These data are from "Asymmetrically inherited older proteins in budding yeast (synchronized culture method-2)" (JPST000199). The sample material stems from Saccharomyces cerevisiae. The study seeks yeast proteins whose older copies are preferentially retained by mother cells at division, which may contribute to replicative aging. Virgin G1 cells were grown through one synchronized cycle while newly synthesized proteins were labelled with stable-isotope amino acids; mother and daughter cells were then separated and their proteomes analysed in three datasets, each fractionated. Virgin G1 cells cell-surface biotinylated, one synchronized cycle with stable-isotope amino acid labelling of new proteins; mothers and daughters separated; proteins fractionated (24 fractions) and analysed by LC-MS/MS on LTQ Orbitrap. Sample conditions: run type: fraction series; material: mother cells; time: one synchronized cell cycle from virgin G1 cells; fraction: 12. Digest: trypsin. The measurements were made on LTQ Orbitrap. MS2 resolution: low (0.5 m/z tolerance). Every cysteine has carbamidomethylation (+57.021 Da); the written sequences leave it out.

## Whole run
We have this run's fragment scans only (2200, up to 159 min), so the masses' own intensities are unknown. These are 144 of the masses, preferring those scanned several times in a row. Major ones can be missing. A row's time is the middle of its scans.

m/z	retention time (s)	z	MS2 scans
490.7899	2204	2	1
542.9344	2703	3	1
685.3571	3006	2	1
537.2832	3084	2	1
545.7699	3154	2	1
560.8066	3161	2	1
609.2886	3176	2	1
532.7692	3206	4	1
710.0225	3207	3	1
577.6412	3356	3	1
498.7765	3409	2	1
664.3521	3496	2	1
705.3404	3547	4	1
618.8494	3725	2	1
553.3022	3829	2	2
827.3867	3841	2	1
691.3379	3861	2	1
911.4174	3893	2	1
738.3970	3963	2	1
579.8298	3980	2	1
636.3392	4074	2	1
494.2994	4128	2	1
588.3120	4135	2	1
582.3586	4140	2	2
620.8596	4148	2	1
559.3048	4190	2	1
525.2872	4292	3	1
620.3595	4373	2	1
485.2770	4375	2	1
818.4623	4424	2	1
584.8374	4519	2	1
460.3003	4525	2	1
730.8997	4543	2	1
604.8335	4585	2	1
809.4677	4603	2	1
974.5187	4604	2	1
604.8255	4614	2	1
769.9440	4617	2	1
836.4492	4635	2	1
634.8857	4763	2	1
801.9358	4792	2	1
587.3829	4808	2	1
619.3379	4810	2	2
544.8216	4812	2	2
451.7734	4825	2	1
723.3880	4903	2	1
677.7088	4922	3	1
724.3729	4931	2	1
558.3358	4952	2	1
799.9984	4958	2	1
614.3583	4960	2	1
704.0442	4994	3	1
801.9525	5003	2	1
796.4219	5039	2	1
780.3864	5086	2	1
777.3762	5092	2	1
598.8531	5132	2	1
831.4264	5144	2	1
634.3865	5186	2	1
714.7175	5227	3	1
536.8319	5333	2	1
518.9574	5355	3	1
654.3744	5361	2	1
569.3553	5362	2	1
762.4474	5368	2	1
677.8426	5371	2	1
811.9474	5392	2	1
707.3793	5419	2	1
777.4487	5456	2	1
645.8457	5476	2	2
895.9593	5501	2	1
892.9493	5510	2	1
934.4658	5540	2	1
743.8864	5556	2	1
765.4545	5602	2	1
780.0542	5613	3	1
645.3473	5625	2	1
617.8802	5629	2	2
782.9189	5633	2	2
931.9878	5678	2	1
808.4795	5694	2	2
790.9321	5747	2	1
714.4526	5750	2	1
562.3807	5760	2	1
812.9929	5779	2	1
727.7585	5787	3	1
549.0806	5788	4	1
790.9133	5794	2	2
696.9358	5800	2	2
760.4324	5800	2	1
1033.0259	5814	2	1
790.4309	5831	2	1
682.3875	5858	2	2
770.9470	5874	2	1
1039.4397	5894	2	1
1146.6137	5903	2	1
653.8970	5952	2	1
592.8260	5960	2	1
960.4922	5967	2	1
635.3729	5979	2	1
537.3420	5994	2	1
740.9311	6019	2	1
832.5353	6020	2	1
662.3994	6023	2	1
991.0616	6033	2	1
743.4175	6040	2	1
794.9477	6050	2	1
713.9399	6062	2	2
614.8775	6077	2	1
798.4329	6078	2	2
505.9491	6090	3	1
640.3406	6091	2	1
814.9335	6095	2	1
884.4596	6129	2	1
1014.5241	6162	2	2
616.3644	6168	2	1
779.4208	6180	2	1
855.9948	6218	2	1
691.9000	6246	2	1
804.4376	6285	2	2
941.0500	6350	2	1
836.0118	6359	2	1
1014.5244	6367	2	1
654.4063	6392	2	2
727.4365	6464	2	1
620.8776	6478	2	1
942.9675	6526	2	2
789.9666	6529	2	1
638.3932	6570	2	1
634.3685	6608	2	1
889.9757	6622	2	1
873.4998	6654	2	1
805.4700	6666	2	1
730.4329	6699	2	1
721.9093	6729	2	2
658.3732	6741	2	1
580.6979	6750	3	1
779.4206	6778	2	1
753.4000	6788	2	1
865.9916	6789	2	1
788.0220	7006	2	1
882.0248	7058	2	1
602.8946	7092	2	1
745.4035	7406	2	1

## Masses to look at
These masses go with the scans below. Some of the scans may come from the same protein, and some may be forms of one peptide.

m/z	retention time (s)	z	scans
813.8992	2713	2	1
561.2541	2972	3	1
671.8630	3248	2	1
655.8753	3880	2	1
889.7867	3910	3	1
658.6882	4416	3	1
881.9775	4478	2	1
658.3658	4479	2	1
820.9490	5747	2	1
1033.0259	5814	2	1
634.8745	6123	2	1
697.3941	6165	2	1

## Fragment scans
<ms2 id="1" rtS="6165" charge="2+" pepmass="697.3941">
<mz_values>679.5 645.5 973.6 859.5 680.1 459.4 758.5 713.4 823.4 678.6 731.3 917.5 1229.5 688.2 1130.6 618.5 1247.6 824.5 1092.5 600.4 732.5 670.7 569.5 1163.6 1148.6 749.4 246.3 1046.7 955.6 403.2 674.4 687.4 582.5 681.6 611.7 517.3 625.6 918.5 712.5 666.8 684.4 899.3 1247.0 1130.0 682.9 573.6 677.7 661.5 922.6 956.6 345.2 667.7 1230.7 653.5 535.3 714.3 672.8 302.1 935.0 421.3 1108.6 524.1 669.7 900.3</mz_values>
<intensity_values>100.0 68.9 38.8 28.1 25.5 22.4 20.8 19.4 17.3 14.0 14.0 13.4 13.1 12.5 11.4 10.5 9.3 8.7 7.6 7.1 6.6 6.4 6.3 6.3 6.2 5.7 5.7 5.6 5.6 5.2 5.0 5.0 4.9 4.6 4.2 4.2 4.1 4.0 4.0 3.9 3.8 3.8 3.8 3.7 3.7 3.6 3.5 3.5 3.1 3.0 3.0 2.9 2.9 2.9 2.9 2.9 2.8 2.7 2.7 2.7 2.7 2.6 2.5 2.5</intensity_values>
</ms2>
Best candidate: no confident match

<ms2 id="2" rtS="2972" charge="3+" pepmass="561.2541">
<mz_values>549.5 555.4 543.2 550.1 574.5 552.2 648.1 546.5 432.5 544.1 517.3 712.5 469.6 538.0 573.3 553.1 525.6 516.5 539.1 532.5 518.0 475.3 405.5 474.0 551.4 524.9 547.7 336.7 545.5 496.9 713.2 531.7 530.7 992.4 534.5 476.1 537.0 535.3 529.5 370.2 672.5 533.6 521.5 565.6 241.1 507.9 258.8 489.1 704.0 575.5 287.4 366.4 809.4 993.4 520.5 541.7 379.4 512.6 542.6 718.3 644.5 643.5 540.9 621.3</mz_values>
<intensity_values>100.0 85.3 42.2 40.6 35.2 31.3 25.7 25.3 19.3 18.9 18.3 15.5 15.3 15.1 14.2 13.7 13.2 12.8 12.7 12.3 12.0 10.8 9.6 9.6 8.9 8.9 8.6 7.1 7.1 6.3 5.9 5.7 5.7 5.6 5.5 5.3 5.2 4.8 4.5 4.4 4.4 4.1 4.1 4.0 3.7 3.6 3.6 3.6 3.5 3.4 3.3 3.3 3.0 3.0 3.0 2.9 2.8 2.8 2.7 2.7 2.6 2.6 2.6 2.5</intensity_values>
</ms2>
Best candidate: EEEFNSHHVGHFGR
Confidence: 99%
Other contenders: none close
From: Cap-associated protein CAF20 (CAF20, P12962)
Matched peaks: {"y(3)": 379.4, "y(4)": 516.5, "y(5)": 573.3, "y(6)": 672.5, "y(7)": 809.4, "y(7)++": 405.5, "y(8)++": 474.0, "y(10)++": 574.5, "y(11)++": 648.1, "y(11)+++": 432.5, "y(12)++": 712.5, "y(12)+++": 475.3, "b(2)-H2O": 241.1, "b(3)-H2O": 370.2, "b(6)-H2O": 718.3, "b(8)-H2O": 992.4, "b(9)-H2O++": 546.5, "y(9)++ or b(4)-H2O": 517.3, "b(8)-H2O 13C": 993.4}

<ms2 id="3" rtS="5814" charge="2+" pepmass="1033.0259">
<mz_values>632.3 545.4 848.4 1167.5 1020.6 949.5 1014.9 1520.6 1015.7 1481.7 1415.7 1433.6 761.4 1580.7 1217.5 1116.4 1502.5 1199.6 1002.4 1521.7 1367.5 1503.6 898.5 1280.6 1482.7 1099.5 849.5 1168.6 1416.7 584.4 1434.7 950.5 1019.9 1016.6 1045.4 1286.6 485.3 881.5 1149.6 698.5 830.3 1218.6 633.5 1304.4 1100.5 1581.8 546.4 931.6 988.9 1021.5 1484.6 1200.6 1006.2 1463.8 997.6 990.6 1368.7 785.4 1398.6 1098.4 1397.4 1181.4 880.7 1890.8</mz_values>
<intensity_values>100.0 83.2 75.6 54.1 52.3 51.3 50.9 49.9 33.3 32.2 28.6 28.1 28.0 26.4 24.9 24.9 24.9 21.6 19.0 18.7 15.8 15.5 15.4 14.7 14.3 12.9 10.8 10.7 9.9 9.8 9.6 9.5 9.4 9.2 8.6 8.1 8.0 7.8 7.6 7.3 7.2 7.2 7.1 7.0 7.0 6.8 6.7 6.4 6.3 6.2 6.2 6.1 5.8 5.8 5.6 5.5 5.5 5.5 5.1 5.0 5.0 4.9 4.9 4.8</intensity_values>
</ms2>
Best candidate: VSQAVVNSLFATSESPLCR
Confidence: 99%
Other contenders: none close
From: General negative regulator of transcription subunit 1 (CDC39, P25655)
Matched peaks: {"y(4)": 545.4, "y(5)": 632.3, "y(6)": 761.4, "y(7)": 848.4, "y(8)": 949.5, "y(9)": 1020.6, "y(10)": 1167.5, "y(11)": 1280.6, "y(12)": 1367.5, "y(13)": 1481.7, "y(14)": 1580.7, "b(5)": 485.3, "b(7)": 698.5, "b(8)": 785.4, "b(9)": 898.5, "b(10)": 1045.4, "b(12)": 1217.5, "b(14)": 1433.6, "b(15)": 1520.6, "b(18)": 1890.8, "y(7)-H2O": 830.3, "y(9)-H2O": 1002.4, "y(10)-H2O": 1149.6, "y(13)-H2O": 1463.8, "b(9)-NH3": 881.5, "b(11)-NH3": 1099.5, "b(12)-H2O": 1199.6, "b(13)-H2O": 1286.6, "b(14)-H2O": 1415.7, "b(6) or y(10)++": 584.4, "y(4) 13C": 546.4, "y(5) 13C": 633.5, "y(7) 13C": 849.5, "y(8) 13C": 950.5, "y(9) 13C": 1021.5, "b(11)-NH3 13C": 1100.5, "y(10) 13C": 1168.6, "b(12) 13C": 1218.6, "y(12) 13C": 1368.7, "b(14) 13C": 1434.7, "y(13) 13C": 1482.7, "b(15) 13C": 1521.7, "y(14) 13C": 1581.8}

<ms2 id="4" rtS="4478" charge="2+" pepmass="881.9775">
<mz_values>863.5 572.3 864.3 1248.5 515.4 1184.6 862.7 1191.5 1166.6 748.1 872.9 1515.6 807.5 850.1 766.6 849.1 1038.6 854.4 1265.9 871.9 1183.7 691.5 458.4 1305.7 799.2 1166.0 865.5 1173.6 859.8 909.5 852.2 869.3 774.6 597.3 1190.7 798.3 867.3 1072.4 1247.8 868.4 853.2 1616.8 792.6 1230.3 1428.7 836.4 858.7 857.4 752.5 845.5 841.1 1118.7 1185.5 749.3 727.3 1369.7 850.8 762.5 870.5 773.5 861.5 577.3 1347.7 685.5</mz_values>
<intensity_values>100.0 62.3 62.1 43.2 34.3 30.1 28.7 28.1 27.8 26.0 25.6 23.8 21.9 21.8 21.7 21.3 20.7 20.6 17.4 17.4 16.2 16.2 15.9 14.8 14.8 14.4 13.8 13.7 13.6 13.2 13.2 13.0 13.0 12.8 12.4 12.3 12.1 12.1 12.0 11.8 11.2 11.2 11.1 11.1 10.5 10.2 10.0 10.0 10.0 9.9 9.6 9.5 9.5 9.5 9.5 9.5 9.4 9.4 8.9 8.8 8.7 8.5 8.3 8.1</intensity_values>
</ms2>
Best candidate: none found

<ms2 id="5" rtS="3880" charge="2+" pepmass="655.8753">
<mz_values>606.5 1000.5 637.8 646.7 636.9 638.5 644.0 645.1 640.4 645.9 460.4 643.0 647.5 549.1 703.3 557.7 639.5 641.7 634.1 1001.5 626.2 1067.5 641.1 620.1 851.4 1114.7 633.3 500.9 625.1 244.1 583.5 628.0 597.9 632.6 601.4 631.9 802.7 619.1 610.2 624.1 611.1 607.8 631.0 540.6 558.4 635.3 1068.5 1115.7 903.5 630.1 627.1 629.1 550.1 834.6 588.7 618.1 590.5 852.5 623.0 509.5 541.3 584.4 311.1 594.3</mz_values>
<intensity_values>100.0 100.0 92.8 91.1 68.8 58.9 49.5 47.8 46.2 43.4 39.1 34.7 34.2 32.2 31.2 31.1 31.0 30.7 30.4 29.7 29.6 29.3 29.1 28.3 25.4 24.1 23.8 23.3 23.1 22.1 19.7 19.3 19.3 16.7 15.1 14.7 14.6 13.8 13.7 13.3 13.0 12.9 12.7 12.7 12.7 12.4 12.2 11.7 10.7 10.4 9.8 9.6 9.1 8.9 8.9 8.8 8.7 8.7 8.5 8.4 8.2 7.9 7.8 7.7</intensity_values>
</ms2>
Best candidate: VPNPTVNEPLPK(+6)
Confidence: 99%
Other contenders: none close
From: UBX domain-containing protein 5 (UBX5, Q06682)
Matched peaks: {"y(4)": 460.4, "y(6)": 703.3, "y(7)": 802.7, "y(8)": 903.5, "y(9)": 1000.5, "y(9)++": 500.9, "y(10)": 1114.7, "y(10)++": 557.7, "y(11)++": 606.5, "b(3)": 311.1, "b(8)": 851.4, "prec-H2O++": 646.7, "b(8) 13C": 852.5, "y(9) 13C": 1001.5, "y(10) 13C": 1115.7}

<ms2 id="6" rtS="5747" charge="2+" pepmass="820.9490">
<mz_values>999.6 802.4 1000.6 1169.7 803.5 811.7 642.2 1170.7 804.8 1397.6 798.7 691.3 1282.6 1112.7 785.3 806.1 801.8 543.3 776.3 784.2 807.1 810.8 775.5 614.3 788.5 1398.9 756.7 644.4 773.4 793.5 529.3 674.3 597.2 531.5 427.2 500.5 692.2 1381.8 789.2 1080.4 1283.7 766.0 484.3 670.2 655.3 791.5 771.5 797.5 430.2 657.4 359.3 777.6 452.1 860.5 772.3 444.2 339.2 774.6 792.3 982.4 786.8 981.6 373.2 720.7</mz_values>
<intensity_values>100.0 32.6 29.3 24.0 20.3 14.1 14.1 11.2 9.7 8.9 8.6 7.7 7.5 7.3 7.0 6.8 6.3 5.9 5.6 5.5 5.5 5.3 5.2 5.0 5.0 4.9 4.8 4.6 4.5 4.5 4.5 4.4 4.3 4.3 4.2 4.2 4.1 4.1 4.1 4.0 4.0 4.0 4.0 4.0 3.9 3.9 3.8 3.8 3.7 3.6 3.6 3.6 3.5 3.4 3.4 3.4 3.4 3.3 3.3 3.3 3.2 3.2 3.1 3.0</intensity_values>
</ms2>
Best candidate: VCVLGLPEELMRPK
Confidence: 99%
Other contenders: none close
From: Ribosomal RNA-processing protein 12 (RRP12, Q12754)
Matched peaks: {"y(4)": 531.5, "y(5)": 644.4, "y(6)": 773.4, "y(8)": 999.6, "y(9)": 1112.7, "y(10)": 1169.7, "y(11)": 1282.6, "y(12)": 1381.8, "b(3)": 359.3, "b(5)": 529.3, "b(12)": 1397.6, "y(8)-H2O": 981.6, "y(8)-NH3": 982.4, "a(4)": 444.2, "a(6)": 614.3, "b(6) or y(11)++": 642.2, "prec-H2O++": 811.7, "y(8) 13C": 1000.6, "y(10) 13C": 1170.7, "y(11) 13C": 1283.7}

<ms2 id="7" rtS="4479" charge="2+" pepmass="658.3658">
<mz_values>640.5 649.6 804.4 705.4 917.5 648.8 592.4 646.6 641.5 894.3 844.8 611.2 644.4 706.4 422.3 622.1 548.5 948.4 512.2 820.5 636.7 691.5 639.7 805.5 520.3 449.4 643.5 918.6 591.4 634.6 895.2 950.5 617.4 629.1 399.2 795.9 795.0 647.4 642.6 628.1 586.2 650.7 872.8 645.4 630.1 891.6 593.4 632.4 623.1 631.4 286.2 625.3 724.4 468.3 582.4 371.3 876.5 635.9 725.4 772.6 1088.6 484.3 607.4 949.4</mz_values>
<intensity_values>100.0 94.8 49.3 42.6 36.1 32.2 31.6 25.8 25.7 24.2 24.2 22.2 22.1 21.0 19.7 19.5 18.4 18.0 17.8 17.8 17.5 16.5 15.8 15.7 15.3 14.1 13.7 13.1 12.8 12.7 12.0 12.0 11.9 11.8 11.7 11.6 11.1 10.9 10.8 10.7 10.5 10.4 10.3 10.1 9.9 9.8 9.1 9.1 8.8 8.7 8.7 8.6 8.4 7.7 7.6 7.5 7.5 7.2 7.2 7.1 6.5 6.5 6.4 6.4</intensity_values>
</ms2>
Best candidate: IGDILVNAATGSGK
Confidence: 99%
Other contenders: none close
From: ATP-dependent RNA helicase DBP6 (DBP6, P53734)
Matched peaks: {"y(5)": 449.4, "y(6)": 520.3, "y(7)": 591.4, "y(8)": 705.4, "y(9)": 804.4, "y(10)": 917.5, "b(3)": 286.2, "b(4)": 399.2, "b(5)": 512.2, "b(10)-H2O": 950.5, "a(4)": 371.3, "a(5)": 484.3, "prec-H2O++": 649.6, "y(8) 13C": 706.4, "y(9) 13C": 805.5, "y(10) 13C": 918.6}

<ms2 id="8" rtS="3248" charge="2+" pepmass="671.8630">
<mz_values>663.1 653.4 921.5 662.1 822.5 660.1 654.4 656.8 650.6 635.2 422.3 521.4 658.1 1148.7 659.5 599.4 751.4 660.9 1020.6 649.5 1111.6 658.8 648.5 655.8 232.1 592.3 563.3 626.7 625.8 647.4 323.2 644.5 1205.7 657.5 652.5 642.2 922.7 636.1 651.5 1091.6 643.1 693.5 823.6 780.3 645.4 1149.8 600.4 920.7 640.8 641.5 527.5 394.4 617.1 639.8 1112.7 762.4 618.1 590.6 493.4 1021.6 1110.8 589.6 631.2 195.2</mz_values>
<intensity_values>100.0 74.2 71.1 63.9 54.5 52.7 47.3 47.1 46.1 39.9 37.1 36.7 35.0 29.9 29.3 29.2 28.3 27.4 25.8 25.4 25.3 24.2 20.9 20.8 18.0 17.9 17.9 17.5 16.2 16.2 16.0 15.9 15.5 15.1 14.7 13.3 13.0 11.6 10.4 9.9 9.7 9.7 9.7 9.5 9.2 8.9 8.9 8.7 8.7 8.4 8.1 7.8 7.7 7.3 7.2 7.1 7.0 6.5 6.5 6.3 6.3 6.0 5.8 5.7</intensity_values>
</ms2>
Best candidate: HGGAVVATSPLDGR(+6)
Confidence: 99%
Other contenders: none close
From: ER-derived vesicles protein ERV46 (ERV46, P39727)
Matched peaks: {"y(5)": 563.3, "y(6)": 650.6, "y(7)": 751.4, "y(8)": 822.5, "y(9)": 921.5, "y(10)": 1020.6, "y(11)": 1091.6, "y(12)": 1148.7, "y(13)": 1205.7, "b(2)": 195.2, "b(4)": 323.2, "b(5)": 422.3, "b(6)": 521.4, "b(7)": 592.3, "b(8)": 693.5, "b(9)-H2O": 762.4, "a(5)": 394.4, "a(6)": 493.4, "prec-H2O++": 663.1, "y(6) 13C": 651.5, "y(8) 13C": 823.6, "y(9) 13C": 922.7, "y(10) 13C": 1021.6, "y(12) 13C": 1149.8}

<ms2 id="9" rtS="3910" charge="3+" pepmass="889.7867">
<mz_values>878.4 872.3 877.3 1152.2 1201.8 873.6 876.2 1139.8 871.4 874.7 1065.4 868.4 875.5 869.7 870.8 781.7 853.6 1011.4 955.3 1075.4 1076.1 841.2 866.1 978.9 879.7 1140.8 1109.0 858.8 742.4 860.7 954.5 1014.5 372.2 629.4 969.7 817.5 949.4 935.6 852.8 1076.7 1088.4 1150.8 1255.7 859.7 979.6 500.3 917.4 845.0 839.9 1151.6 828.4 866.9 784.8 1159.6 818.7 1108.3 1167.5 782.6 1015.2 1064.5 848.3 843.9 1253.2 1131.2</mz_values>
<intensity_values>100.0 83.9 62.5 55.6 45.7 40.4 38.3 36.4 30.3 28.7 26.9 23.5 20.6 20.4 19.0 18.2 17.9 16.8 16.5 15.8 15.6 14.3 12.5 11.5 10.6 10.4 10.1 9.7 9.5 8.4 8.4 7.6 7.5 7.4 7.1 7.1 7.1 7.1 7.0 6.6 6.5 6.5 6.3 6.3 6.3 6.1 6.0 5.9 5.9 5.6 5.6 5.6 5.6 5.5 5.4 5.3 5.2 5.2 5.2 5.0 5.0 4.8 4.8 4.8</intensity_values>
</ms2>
Best candidate: QHVSSTASITSGGHNDLVQIEQPQK(+6)
Confidence: 90%
Other contenders: none close
From: DNA-binding protein RAP1 (RAP1, P11938)
Matched peaks: {"y(7)": 876.2, "y(15)++": 828.4, "y(17)++": 935.6, "y(18)++": 978.9, "y(19)++": 1014.5, "y(20)++": 1065.4, "y(21)++": 1109.0, "y(22)++": 1152.2, "y(23)++": 1201.8, "b(16)-H2O++ or b(16)-NH3++": 781.7}

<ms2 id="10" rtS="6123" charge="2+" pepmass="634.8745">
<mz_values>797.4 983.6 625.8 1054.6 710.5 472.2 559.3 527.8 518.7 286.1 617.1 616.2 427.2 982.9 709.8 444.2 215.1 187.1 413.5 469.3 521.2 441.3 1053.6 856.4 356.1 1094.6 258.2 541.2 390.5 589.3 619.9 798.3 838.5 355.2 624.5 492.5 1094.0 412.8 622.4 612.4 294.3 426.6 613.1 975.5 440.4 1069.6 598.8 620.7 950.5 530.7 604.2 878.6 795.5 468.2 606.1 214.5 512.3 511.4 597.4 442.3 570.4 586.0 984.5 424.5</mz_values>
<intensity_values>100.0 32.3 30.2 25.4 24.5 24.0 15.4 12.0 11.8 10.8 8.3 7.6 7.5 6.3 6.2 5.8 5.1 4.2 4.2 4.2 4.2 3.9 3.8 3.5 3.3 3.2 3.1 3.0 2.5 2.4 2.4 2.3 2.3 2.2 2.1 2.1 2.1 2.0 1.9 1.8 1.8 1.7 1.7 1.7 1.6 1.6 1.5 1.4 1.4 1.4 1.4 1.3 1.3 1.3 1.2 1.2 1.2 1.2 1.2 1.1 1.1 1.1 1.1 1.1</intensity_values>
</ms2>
Best candidate: TLADTGALLVYK(+4)
Confidence: 30%
Other contenders: none close
From: ATP-dependent kinase YFH7 (YFH7, P43591), if the peptide is right
Matched peaks: {"y(3)": 413.5, "y(6)": 710.5, "y(9)": 983.6, "y(9)++": 492.5, "y(10)": 1054.6, "y(10)++": 527.8, "b(2)": 215.1, "b(3)": 286.1, "b(6)": 559.3, "b(9)": 856.4, "y(10)-H2O++": 518.7, "b(9)-H2O": 838.5, "a(2)": 187.1, "a(3)": 258.2, "prec-H2O++": 625.8, "y(9) 13C": 984.5}

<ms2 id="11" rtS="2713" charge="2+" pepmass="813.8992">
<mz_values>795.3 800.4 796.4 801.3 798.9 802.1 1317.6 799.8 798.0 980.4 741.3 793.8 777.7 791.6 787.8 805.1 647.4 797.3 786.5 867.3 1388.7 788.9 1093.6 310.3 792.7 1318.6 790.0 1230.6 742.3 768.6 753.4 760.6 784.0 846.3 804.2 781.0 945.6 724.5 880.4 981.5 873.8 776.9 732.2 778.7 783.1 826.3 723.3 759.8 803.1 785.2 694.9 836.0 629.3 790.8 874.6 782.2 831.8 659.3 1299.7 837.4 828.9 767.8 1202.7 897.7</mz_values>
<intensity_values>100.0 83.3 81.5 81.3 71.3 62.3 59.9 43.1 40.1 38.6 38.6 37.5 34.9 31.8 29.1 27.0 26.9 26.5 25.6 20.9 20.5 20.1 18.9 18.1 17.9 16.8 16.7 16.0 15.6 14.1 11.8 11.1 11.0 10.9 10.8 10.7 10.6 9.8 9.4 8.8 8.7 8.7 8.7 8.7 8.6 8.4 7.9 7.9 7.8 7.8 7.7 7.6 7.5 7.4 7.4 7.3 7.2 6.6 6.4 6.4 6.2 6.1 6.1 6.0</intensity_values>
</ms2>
Best candidate: THASHIINAQEDYK
Confidence: 99%
Other contenders: none close
From: Guanine nucleotide exchange factor SRM1 (SRM1, P21827)
Matched peaks: {"y(6)": 753.4, "y(7)": 867.3, "y(8)": 980.4, "y(9)": 1093.6, "y(10)": 1230.6, "y(11)": 1317.6, "y(12)": 1388.7, "y(12)++": 694.9, "b(6)": 647.4, "b(7)": 760.6, "b(9)": 945.6, "b(11)": 1202.7, "b(6)-H2O": 629.3, "y(2) or b(3)": 310.3, "prec-H2O++": 805.1, "y(8) 13C": 981.5, "y(11) 13C": 1318.6}

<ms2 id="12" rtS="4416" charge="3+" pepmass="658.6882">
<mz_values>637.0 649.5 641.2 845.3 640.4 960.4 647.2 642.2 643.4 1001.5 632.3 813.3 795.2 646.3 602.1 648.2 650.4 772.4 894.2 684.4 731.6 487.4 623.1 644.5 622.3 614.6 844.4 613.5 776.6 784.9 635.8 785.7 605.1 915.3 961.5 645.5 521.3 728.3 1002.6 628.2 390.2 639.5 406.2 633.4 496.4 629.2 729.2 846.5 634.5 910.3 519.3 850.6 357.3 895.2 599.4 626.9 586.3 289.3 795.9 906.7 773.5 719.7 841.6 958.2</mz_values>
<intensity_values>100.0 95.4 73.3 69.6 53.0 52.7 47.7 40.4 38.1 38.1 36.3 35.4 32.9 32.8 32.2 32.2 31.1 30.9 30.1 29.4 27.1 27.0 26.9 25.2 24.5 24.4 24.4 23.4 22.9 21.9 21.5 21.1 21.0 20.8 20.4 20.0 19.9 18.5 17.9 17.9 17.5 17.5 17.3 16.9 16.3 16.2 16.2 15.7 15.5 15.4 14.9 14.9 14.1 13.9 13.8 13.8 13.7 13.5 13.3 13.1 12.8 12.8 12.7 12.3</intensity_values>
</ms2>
Best candidate: RPIEFENDKNVLLMQK
Confidence: 99%
Other contenders: none close
From: Citrate synthase 3, mitochondrial (CIT3, P43635)
Matched peaks: {"y(3)": 406.2, "y(4)": 519.3, "y(5)": 632.3, "y(6)": 731.6, "y(8)++": 487.4, "y(10)++": 602.1, "b(4)": 496.4, "b(6)": 772.4, "b(8)": 1001.5, "b(10)++": 622.3, "b(13)++": 784.9, "b(14)++": 850.6, "b(14)-H2O++": 841.6, "y(5) 13C": 633.4, "b(6) 13C": 773.5, "b(8) 13C": 1002.6}

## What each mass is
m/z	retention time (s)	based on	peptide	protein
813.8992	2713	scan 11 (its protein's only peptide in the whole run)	THASHIINAQEDYK	SRM1 (rests on one peptide)
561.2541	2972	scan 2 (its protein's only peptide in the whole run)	EEEFNSHHVGHFGR	CAF20 (rests on one peptide)
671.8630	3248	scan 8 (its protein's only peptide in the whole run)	HGGAVVATSPLDGR(+6)	ERV46 (rests on one peptide)
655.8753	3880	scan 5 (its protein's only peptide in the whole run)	VPNPTVNEPLPK(+6)	UBX5 (rests on one peptide)
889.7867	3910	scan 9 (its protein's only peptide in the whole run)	QHVSSTASITSGGHNDLVQIEQPQK(+6)	RAP1 (rests on one peptide)
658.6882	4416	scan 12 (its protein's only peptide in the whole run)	RPIEFENDKNVLLMQK	CIT3 (rests on one peptide)
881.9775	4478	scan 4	unknown	-
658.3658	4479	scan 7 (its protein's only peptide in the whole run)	IGDILVNAATGSGK	DBP6 (rests on one peptide)
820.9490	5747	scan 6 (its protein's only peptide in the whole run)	VCVLGLPEELMRPK	RRP12 (rests on one peptide)
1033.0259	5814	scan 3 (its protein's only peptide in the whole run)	VSQAVVNSLFATSESPLCR	CDC39 (rests on one peptide)
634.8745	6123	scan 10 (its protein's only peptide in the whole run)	TLADTGALLVYK(+4) (only a guess)	YFH7, if the peptide is right (rests on one peptide)
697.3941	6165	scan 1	unknown	-